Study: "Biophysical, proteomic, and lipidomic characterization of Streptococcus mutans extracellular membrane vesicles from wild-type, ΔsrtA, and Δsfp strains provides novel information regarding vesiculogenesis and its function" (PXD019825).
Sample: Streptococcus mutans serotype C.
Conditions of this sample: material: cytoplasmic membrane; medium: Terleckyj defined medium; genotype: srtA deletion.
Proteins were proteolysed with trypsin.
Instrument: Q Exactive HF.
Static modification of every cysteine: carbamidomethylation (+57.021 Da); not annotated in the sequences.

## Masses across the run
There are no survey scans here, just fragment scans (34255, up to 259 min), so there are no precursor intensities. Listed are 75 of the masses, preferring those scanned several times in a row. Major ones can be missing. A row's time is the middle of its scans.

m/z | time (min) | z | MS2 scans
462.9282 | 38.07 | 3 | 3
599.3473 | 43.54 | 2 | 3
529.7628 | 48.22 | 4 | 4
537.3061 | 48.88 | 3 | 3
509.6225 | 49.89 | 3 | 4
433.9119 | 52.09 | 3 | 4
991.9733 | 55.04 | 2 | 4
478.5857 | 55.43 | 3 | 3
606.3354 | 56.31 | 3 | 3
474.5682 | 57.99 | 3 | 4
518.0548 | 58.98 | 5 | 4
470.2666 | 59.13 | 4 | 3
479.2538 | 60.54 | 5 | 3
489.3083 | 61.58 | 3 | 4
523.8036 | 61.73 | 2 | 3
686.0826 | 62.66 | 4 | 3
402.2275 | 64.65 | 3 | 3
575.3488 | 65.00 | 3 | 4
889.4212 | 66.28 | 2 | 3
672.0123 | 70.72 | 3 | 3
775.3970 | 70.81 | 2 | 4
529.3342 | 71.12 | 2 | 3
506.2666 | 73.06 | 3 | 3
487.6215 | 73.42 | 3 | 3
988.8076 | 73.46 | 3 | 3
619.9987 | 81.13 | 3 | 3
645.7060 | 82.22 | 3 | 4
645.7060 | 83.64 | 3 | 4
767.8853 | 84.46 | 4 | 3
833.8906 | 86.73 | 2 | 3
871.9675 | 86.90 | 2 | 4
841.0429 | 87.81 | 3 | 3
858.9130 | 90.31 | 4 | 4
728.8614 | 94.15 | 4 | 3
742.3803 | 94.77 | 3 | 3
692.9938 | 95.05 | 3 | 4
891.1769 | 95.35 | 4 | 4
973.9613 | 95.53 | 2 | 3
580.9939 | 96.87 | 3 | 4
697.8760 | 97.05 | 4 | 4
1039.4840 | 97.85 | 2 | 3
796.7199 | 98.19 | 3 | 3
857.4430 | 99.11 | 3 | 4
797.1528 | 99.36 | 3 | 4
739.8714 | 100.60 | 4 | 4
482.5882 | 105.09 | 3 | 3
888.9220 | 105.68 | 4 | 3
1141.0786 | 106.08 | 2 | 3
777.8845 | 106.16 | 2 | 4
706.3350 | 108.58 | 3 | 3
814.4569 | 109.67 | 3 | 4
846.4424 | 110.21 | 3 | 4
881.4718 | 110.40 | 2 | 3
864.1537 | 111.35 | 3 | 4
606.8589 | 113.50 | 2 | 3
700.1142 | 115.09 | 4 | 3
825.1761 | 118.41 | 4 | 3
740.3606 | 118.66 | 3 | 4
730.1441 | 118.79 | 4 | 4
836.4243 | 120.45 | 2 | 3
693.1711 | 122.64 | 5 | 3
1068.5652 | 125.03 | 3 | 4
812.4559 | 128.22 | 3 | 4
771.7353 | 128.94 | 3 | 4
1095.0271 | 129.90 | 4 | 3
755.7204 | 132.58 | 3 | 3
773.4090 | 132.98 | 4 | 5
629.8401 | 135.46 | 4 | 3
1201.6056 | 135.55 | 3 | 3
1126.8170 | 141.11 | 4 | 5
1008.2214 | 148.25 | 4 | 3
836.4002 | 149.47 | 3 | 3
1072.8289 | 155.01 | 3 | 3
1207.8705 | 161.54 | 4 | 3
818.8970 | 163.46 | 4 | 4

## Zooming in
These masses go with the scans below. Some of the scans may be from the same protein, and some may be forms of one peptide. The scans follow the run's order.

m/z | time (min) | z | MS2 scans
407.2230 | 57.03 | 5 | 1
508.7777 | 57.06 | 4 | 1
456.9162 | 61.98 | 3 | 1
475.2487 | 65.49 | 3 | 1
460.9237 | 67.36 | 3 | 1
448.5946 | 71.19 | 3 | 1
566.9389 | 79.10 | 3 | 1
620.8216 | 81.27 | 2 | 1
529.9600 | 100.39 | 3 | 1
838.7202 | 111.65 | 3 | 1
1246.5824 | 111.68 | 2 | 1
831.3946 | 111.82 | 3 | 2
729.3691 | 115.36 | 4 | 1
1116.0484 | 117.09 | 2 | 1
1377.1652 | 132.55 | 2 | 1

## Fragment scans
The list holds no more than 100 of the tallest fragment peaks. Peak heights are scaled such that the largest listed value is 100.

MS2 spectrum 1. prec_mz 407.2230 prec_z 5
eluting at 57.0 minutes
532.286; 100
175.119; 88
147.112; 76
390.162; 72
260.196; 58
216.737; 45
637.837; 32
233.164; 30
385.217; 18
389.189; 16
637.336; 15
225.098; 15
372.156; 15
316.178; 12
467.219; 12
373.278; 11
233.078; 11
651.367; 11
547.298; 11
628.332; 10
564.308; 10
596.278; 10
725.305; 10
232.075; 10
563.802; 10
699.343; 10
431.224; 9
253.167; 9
Peak annotations: 147.112: y1; 260.196: y2; 373.278: y3; 532.286: b4; 637.336: b10²⁺; 547.298: y9-NH3²⁺; 628.332: b10-H2O²⁺; 233.164: a2; 385.217: internal IRD
Shortlist: {"FIRDFKDTLHEEQLIK": "good, 90%"}
Protein: Alpha-1,4 glucan phosphorylase (IGS65_001035, A0AAX1K3M9)

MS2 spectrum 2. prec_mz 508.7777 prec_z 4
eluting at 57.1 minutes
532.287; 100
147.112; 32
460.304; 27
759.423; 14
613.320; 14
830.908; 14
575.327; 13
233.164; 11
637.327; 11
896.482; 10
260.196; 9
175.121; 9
The same neutral mass as scan 1, in a different charge state and at about the same time. Recurring here: that scan's b4, y1 and y2.
Peak annotations: 147.112: y1; 260.196: y2; 759.423: y6; 896.482: y7; 613.320: y10²⁺; 532.287: b4; 233.164: a2
Shortlist: {"FIRDFKDTLHEEQLIK": "good, 90%"}
Protein: Alpha-1,4 glucan phosphorylase (IGS65_001035, A0AAX1K3M9)

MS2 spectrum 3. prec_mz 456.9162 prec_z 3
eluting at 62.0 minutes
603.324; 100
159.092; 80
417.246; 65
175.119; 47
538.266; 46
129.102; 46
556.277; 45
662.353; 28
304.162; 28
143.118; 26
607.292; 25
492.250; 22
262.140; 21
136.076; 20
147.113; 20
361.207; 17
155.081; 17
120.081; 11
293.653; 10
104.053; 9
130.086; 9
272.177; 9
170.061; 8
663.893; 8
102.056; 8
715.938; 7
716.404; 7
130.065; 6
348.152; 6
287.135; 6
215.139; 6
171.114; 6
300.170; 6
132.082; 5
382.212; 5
Peak annotations: 175.119: y1; 304.162: y2; 417.246: y3; 603.324: y4; 716.404: y5; 556.277: b4; 287.135: y2-NH3; 293.653: y4-NH3²⁺; 538.266: b4-H2O; 272.177: internal LW-CO; 300.170: internal LW; 102.056: immonium E; 136.076: immonium Y; 159.092: immonium W
Shortlist: {"KYYTPLWLER": "firm, 99%"}
Protein: Alpha-1,4 glucan phosphorylase (IGS65_001035, A0AAX1K3M9)

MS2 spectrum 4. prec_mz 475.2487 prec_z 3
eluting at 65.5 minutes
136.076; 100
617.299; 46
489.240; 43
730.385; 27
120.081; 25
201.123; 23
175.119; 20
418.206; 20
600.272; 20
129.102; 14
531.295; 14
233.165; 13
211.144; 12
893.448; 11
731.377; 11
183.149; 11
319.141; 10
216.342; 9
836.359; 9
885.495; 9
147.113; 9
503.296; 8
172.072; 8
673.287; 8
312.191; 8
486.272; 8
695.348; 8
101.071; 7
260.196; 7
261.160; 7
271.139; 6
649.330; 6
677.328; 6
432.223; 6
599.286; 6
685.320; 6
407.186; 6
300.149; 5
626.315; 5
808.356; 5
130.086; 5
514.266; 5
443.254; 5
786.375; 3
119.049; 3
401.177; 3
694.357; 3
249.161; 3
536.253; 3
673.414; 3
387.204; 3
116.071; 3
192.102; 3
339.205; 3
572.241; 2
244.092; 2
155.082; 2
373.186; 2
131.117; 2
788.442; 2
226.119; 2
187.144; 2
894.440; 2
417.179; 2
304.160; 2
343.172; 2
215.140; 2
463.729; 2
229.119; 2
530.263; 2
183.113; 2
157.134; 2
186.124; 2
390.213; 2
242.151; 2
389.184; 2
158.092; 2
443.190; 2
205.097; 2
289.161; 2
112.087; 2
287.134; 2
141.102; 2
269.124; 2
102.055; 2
Peak annotations: 175.119: y1; 304.160: y2; 418.206: y3; 489.240: y4; 617.299: y5; 730.385: y6; 893.448: y7; 261.160: b2; 432.223: b4; 531.295: b5; 694.357: b6; 158.092: y1-NH3; 287.134: y2-NH3; 401.177: y3-NH3; 599.286: y5-H2O; 600.272: y5-NH3; 300.149: y5-H2O²⁺; 514.266: b5-NH3; 677.328: b6-NH3; 233.165: a2; 503.296: a5; 172.072: internal GN; 205.097: internal FG; 242.151: internal LQ; 244.092: internal NE; 271.139: internal GNV; 319.141: internal FGN; 443.190: internal QANE; 101.071: immonium Q; 102.055: immonium E; 112.087: immonium R-NH3; 120.081: immonium F; 136.076: immonium Y
Shortlist: {"LFGNVYLQANER": "firm, 99%"}
Protein: Alpha-1,4 glucan phosphorylase (IGS65_001035, A0AAX1K3M9)

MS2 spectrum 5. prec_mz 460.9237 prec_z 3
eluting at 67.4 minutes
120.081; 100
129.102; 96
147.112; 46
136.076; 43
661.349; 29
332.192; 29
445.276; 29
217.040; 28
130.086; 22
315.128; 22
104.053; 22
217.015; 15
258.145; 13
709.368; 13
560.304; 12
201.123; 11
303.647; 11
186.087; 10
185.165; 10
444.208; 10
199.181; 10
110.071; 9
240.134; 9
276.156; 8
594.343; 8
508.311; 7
Peak annotations: 147.112: y1; 332.192: y3; 445.276: y4; 560.304: y5; 661.349: y6; 129.102: y1-H2O; 130.086: y1-NH3; 258.145: y2-NH3; 186.087: internal GQ; 201.123: internal IS; 104.053: immonium M; 120.081: immonium F
Shortlist: {"MKISLFTDIGQK": "good, 90%"}
Protein: protein-serine/threonine phosphatase (IGS65_005505, A0AAX1K4X2)

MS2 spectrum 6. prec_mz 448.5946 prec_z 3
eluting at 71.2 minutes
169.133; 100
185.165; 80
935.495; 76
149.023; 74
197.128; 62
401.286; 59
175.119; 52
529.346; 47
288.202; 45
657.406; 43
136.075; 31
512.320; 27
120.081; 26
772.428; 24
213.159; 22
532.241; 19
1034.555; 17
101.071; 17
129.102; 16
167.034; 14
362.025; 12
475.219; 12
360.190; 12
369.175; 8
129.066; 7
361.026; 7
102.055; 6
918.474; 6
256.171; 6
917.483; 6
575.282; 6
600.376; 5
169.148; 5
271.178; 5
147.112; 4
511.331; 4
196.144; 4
Peak annotations: 175.119: y1; 288.202: y2; 401.286: y3; 529.346: y4; 600.376: y5; 657.406: y6; 772.428: y7; 935.495: y8; 1034.555: y9; 213.159: b2; 271.178: y2-NH3; 511.331: y4-H2O; 512.320: y4-NH3; 917.483: y8-H2O; 918.474: y8-NH3; 185.165: a2; 129.066: internal GA; 169.133: internal VP-CO; 197.128: internal VP; 360.190: internal PVY; 475.219: internal PVYD; 532.241: internal PVYDG; 101.071: immonium Q; 136.075: immonium Y
Shortlist: {"IVPVYDGAQILR": "firm, 99%"}
Protein: Alpha-1,4 glucan phosphorylase (IGS65_001035, A0AAX1K3M9)

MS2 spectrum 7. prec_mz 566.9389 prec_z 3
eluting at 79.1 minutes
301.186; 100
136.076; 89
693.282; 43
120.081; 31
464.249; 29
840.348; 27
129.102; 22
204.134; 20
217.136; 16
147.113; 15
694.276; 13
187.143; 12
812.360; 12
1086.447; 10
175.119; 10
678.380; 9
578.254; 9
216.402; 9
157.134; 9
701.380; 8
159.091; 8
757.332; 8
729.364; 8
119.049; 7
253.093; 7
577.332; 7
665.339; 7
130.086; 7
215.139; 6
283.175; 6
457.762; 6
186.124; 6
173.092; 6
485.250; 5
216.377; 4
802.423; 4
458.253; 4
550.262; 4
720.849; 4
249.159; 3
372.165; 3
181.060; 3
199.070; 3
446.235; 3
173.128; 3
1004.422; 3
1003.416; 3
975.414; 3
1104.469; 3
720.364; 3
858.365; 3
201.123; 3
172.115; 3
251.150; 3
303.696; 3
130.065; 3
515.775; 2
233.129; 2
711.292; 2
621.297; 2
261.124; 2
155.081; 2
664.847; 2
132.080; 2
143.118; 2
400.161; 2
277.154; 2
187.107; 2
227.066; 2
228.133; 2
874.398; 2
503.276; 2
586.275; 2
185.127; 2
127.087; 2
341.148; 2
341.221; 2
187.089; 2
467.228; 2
Peak annotations: 147.113: y1; 204.134: y2; 301.186: y3; 464.249: y4; 577.332: y5; 678.380: y6; 711.292: b6; 858.365: b7; 129.102: y1-H2O; 130.086: y1-NH3; 186.124: y2-H2O; 187.107: y2-NH3; 283.175: y3-H2O; 446.235: y4-H2O; 227.066: b2-H2O; 578.254: b5-H2O; 693.282: b6-H2O; 840.348: b7-H2O; 1003.416: b8-H2O; 1104.469: b9-H2O; 127.087: internal PG-CO; 155.081: internal PG; 187.143: internal TL-CO; 215.139: internal TL; 233.129: internal YP-CO; 249.159: internal LY-CO; 251.150: internal LH; 253.093: internal HD; 261.124: internal YP; 277.154: internal LY; 400.161: internal HDF; 120.081: immonium F; 136.076: immonium Y; 1004.422: b8-H2O iso1
Shortlist: {"EDTLHDFYTLYPGK": "firm, 99%"}
Protein: Alpha-1,4 glucan phosphorylase (IGS65_001035, A0AAX1K3M9)

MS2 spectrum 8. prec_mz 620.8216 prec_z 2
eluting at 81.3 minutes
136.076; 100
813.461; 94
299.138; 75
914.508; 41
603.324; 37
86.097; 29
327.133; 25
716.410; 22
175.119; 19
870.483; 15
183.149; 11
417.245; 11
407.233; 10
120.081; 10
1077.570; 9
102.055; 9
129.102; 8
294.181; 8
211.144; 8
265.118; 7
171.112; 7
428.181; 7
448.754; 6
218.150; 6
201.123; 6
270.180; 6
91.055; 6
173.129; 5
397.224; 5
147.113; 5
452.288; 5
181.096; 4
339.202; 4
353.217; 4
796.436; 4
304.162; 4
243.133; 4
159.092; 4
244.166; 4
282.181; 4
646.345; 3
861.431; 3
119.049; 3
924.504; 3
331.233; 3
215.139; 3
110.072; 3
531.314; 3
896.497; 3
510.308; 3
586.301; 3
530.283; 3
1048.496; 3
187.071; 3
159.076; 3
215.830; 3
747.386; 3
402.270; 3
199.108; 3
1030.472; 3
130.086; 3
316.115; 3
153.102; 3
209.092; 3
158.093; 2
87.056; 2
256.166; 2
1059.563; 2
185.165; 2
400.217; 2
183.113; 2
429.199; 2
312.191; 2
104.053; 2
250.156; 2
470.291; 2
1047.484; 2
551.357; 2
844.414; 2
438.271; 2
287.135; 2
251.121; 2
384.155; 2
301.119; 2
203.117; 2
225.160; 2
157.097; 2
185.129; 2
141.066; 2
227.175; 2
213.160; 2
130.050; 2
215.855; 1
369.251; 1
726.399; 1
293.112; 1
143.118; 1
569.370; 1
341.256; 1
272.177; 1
Relative to scan 3, the neutral mass is about 128.10 Da lighter. Shared peaks include that scan's y1, y2, y3, y4 and y5. Shifted by that mass: that scan's b4 to 428.181 (b3 here).
Peak annotations: 175.119: y1; 304.162: y2; 417.245: y3; 603.324: y4; 716.410: y5; 813.461: y6; 407.233: y6²⁺; 914.508: y7; 1077.570: y8; 327.133: b2; 428.181: b3; 158.093: y1-NH3; 287.135: y2-NH3; 400.217: y3-NH3; 586.301: y4-NH3; 796.436: y6-NH3; 896.497: y7-H2O; 448.754: y7-H2O²⁺; 1059.563: y8-H2O; 530.283: y8-H2O²⁺; 299.138: a2; 181.096: internal TP-H2O; 183.149: internal PL-CO; 199.108: internal TP; 211.144: internal PL; 215.139: internal LE-CO; 243.133: internal LE; 265.118: internal YT; 294.181: internal TPL-H2O; 312.191: internal TPL; 397.224: internal PLW; 510.308: internal PLWL; 86.097: immonium L/I; 102.055: immonium E; 136.076: immonium Y; 159.092: immonium W
Shortlist: {"YYTPLWLER": "firm, 99%"}
Protein: Alpha-1,4 glucan phosphorylase (IGS65_001035, A0AAX1K3M9)
Apparently also in the isolation window: IGVVTVLEGENTDEALAK, charge 3, m/z 620.00; its peaks: 147.113: y1; 171.112: b2; 218.150: y2; 270.180: b3; 331.233: y3; 369.251: b4; 402.270: y4; 531.314: y5; 747.386: y7; 861.431: y8

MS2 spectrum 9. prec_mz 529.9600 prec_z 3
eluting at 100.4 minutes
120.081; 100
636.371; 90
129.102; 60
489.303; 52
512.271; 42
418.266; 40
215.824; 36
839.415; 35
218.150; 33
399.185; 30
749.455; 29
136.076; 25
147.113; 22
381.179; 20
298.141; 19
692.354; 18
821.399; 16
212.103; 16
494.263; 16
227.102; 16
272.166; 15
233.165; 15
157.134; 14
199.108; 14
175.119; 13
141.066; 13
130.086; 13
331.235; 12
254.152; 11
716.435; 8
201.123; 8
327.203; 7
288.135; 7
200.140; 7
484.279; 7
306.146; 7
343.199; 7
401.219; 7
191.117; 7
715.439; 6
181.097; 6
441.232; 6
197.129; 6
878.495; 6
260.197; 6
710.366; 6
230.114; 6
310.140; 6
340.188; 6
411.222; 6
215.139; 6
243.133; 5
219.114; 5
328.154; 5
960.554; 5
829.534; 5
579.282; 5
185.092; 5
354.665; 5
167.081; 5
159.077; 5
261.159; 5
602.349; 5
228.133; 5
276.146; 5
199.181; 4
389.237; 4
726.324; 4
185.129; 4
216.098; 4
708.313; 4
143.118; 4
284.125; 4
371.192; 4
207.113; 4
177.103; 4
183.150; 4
Peak annotations: 147.113: y1; 218.150: y2; 331.235: y3; 418.266: y4; 489.303: y5; 636.371: y6; 749.455: y7; 878.495: y8; 340.188: b3; 411.222: b4; 512.271: b5; 710.366: b7; 839.415: b8; 129.102: y1-H2O; 130.086: y1-NH3; 200.140: y2-H2O; 201.123: y2-NH3; 494.263: b5-H2O; 692.354: b7-H2O; 821.399: b8-H2O; 183.150: a2; 484.279: a5; 141.066: internal AS-H2O; 157.134: internal LA-CO; 159.077: internal AS; 181.097: internal TP-H2O; 185.129: internal LA; 191.117: internal FA-CO; 199.108: internal TP; 215.139: internal EL-CO; 219.114: internal FA; 227.102: internal PE; 233.165: internal LF-CO; 243.133: internal EL; 261.159: internal LF; 288.135: internal FAS-H2O; 298.141: internal PEA; 306.146: internal FAS; 343.199: internal ASLA; 371.192: internal ATPT; 399.185: internal PEAT; 441.232: internal PTEL; 120.081: immonium F
Shortlist: {"IPEATPTELFASLAK": "firm, 98%"}
Protein: Alpha-1,4 glucan phosphorylase (IGS65_001035, A0AAX1K3M9)

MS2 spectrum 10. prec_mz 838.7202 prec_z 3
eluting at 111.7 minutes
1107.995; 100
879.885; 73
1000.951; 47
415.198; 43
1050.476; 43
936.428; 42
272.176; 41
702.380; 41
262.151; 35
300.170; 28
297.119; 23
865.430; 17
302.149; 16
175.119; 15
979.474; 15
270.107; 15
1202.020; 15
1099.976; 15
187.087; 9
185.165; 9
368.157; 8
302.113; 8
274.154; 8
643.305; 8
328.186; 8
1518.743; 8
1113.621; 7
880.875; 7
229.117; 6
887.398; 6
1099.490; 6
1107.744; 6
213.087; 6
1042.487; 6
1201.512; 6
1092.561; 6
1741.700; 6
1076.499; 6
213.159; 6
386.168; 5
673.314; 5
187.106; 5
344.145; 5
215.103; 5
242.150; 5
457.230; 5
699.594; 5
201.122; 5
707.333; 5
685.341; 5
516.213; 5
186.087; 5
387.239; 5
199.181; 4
Peak annotations: 175.119: y1; 262.151: y2; 702.380: y6; 865.430: y7; 979.474: y8; 1092.561: y9; 879.885: y14²⁺; 936.428: y15²⁺; 1000.951: y16²⁺; 1050.476: y17²⁺; 1107.995: y18²⁺; 300.170: b2; 415.198: b3; 643.305: b5; 685.341: y6-NH3; 1099.490: y18-NH3²⁺; 272.176: a2; 187.106: internal DV-CO; 201.122: internal VE-CO; 215.103: internal DV; 229.117: internal VE; 302.113: internal WD; 344.145: internal DVE; 457.230: internal DVEI
Shortlist: {"LWDVEIPEECELNYPTLESR, carrying a sodium ion in place of a proton (+21.982 Da) at an undetermined site": "good, 90%"}
Protein: Alpha-1,4 glucan phosphorylase (IGS65_001035, A0AAX1K3M9)

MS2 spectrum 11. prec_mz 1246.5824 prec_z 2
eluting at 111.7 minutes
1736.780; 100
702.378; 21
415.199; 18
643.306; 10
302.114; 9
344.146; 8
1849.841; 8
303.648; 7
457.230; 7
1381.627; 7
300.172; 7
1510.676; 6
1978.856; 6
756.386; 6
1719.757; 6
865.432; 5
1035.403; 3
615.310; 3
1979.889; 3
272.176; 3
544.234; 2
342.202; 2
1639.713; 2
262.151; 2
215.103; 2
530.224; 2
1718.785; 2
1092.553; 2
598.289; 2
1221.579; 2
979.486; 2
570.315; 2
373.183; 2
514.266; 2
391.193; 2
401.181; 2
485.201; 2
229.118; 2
Against scan 10, this peptide measures about 21.99 Da lighter. Shared peaks include that scan's b2, b3, b5, y2, y6, y7, y8 and y9.
Peak annotations: 262.151: y2; 391.193: y3; 702.378: y6; 865.432: y7; 979.486: y8; 1092.553: y9; 1381.627: y11; 1510.676: y12; 1639.713: y13; 1736.780: y14; 1849.841: y15; 300.172: b2; 415.199: b3; 514.266: b4; 643.306: b5; 756.386: b6; 373.183: y3-H2O; 1718.785: y14-H2O; 1719.757: y14-NH3; 272.176: a2; 615.310: a5; 215.103: internal DV; 229.118: internal VE; 302.114: internal WD; 342.202: internal VEI; 344.146: internal DVE; 401.181: internal WDV; 457.230: internal DVEI; 530.224: internal WDVE
Shortlist: {"LWDVEIPEECELNYPTLESR": "firm, 99%"}
Protein: Alpha-1,4 glucan phosphorylase (IGS65_001035, A0AAX1K3M9)

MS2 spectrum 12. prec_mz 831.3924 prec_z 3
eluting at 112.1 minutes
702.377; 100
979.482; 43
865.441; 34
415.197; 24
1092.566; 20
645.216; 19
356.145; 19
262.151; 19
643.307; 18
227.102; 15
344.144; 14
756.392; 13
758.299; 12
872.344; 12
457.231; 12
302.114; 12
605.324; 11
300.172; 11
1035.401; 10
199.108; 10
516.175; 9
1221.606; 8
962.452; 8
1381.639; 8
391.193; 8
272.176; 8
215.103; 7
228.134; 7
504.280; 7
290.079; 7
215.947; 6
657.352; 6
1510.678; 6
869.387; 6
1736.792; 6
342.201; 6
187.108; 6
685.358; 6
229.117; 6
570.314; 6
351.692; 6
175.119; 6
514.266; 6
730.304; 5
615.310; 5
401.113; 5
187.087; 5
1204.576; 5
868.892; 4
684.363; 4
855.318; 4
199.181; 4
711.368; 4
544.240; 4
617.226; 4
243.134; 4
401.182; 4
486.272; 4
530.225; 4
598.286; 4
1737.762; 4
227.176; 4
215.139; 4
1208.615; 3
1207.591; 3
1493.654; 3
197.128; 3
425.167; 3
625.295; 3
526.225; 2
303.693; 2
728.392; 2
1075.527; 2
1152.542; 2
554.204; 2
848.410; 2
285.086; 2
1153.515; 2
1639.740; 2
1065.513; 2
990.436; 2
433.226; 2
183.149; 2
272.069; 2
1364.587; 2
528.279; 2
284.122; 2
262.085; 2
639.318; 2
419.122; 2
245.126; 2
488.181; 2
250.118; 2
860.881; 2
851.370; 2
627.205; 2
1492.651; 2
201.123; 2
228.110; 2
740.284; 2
The same neutral mass as scan 11, at another charge and at about the same time. Recurring here: that scan's y3, y6, y7, y8, y9, y11, y12 and y14.
Peak annotations: 175.119: y1; 262.151: y2; 391.193: y3; 504.280: y4; 605.324: y5; 702.377: y6; 351.692: y6²⁺; 865.441: y7; 433.226: y7²⁺; 979.482: y8; 1092.566: y9; 1221.606: y10; 1381.639: y11; 1510.678: y12; 1736.792: y14; 868.892: y14²⁺; 300.172: b2; 415.197: b3; 514.266: b4; 643.307: b5; 756.392: b6; 245.126: y2-NH3; 684.363: y6-H2O; 848.410: y7-NH3; 962.452: y8-NH3; 1204.576: y10-NH3; 1493.654: y12-NH3; 625.295: b5-H2O; 272.176: a2; 486.272: a4; 615.310: a5; 728.392: a6; 187.108: internal DV-CO; 197.128: internal TL-H2O; 199.108: internal PT; 201.123: internal VE-CO; 215.103: internal DV; 215.139: internal TL; 227.102: internal PE; 228.134: internal LN; 229.117: internal VE; 243.134: internal EI; 262.085: internal EC-CO; 272.069: internal EC-H2O; 290.079: internal EC; 302.114: internal WD; 342.201: internal VEI; 344.144: internal DVE; 356.145: internal PEE; 401.113: internal EEC-H2O; 401.182: internal WDV; 419.122: internal EEC; 457.231: internal DVEI; 516.175: internal PEEC; 530.225: internal WDVE; 645.216: internal PEECE; 758.299: internal PEECEL; 869.387: y14²⁺ iso1
Shortlist: {"LWDVEIPEECELNYPTLESR": "firm, 99%"}
Protein: Alpha-1,4 glucan phosphorylase (IGS65_001035, A0AAX1K3M9)

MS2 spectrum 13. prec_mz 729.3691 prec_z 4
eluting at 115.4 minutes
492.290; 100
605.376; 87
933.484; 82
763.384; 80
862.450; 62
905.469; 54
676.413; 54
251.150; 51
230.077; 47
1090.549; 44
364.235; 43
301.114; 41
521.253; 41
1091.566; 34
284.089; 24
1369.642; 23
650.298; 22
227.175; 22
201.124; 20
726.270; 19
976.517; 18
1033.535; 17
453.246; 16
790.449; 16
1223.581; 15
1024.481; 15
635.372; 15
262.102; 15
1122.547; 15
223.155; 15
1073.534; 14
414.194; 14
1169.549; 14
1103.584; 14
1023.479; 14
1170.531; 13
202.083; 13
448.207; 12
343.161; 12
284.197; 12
Peak annotations: 262.102: y2; 1169.549: y11; 1369.642: y13; 251.150: b2; 364.235: b3; 492.290: b4; 605.376: b5; 676.413: b6; 790.449: b7; 905.469: b8; 453.246: b8²⁺; 976.517: b9; 1033.535: b10; 1090.549: b11; 301.114: y3-H2O; 1073.534: b11-NH3; 223.155: a2; 201.124: internal TV; 202.083: internal ND-CO; 230.077: internal ND; 343.161: internal LDN; 414.194: internal LAND
Shortlist: {"HLIQLANDAGGLDNITVALIHAESEGDQ": "good, 90%"}
Protein: protein-serine/threonine phosphatase (IGS65_005505, A0AAX1K4X2)
Apparently also in the isolation window: IIGIDLGTTNSAVAVLEGTESK, charge 3, m/z 730.06; its peaks: 227.175: b2; 284.197: b3; 521.253: y5; 650.298: y6; 763.384: y7; 862.450: y8; 933.484: y9; 1103.584: y11

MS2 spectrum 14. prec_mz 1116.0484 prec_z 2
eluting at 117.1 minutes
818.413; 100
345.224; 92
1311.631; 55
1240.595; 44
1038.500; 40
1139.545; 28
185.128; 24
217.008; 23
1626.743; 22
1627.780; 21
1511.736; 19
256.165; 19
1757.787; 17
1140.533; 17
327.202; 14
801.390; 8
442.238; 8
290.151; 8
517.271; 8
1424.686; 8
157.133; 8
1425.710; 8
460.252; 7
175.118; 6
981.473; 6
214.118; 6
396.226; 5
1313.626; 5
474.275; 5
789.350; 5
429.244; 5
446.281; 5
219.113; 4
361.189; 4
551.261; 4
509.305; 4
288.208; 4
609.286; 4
Peak annotations: 175.118: y1; 345.224: y3; 460.252: y4; 517.271: y5; 818.413: y8; 981.473: y9; 1038.500: y10; 1139.545: y11; 1240.595: y12; 1311.631: y13; 1511.736: y15; 185.128: b2; 256.165: b3; 327.202: b4; 474.275: b5; 442.238: y4-H2O; 801.390: y8-NH3; 789.350: b8-H2O; 157.133: a2; 214.118: internal AAA; 219.113: internal AF; 290.151: internal AAF; 361.189: internal AAAF
Shortlist: {"LAAAFMDSLATTGYPGFGN[+0.9840]GLR": "firm, 99%"}
Protein: Alpha-1,4 glucan phosphorylase (IGS65_001035, A0AAX1K3M9)

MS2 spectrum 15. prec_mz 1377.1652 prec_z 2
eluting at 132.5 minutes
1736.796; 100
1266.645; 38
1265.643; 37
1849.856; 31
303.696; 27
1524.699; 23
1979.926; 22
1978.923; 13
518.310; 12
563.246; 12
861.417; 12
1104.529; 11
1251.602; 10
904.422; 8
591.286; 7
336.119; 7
Peak annotations: 591.286: y4; 861.417: y7; 1104.529: y10; 1251.602: y11; 1524.699: y13; 1736.796: y15; 1849.856: y16; 1978.923: y17; 904.422: b8; 336.119: internal DGY; 1979.926: y17 iso1
Shortlist: {"IVDGYQVELPDSWFGSVGNVWETR": "good, 90%"}
Protein: Alpha-1,4 glucan phosphorylase (IGS65_001035, A0AAX1K3M9)

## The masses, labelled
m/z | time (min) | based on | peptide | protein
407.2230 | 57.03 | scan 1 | FIRDFKDTLHEEQLIK | Alpha-1,4 glucan phosphorylase (A0AAX1K3M9)
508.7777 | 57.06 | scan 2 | FIRDFKDTLHEEQLIK | Alpha-1,4 glucan phosphorylase (A0AAX1K3M9)
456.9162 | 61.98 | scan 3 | KYYTPLWLER | Alpha-1,4 glucan phosphorylase (A0AAX1K3M9)
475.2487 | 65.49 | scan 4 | LFGNVYLQANER | Alpha-1,4 glucan phosphorylase (A0AAX1K3M9)
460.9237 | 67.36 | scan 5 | MKISLFTDIGQK | protein-serine/threonine phosphatase (A0AAX1K4X2)
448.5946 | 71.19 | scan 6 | IVPVYDGAQILR | Alpha-1,4 glucan phosphorylase (A0AAX1K3M9)
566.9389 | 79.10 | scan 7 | EDTLHDFYTLYPGK | Alpha-1,4 glucan phosphorylase (A0AAX1K3M9)
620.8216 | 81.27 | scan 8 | YYTPLWLER | Alpha-1,4 glucan phosphorylase (A0AAX1K3M9)
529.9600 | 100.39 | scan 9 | IPEATPTELFASLAK | Alpha-1,4 glucan phosphorylase (A0AAX1K3M9)
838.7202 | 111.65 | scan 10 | LWDVEIPEECELNYPTLESR plus a sodium ion in place of a proton (+21.982 Da), site not determined | Alpha-1,4 glucan phosphorylase (A0AAX1K3M9)
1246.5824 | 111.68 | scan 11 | LWDVEIPEECELNYPTLESR | Alpha-1,4 glucan phosphorylase (A0AAX1K3M9)
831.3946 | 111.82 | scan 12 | LWDVEIPEECELNYPTLESR | Alpha-1,4 glucan phosphorylase (A0AAX1K3M9)
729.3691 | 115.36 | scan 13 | HLIQLANDAGGLDNITVALIHAESEGDQ | protein-serine/threonine phosphatase (A0AAX1K4X2)
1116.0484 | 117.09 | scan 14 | LAAAFMDSLATTGYPGFGN[+0.9840]GLR | Alpha-1,4 glucan phosphorylase (A0AAX1K3M9)
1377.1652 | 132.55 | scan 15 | IVDGYQVELPDSWFGSVGNVWETR | Alpha-1,4 glucan phosphorylase (A0AAX1K3M9)

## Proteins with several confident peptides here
- Scans 1, 2, 3, 4, 6, 7, 8, 9, 10, 11, 12, 14 and 15: 10 peptides of Alpha-1,4 glucan phosphorylase (IGS65_001035, A0AAX1K3M9). These scans cover residues 8-38, 42-51, 120-141, 151-174, 184-195, 198-209, 230-249 and 433-446 of its 798 residues.
- Scans 5 and 13: 2 peptides of protein-serine/threonine phosphatase (IGS65_005505, A0AAX1K4X2). These scans cover residues 1-12 and 220-247 of its 247 residues.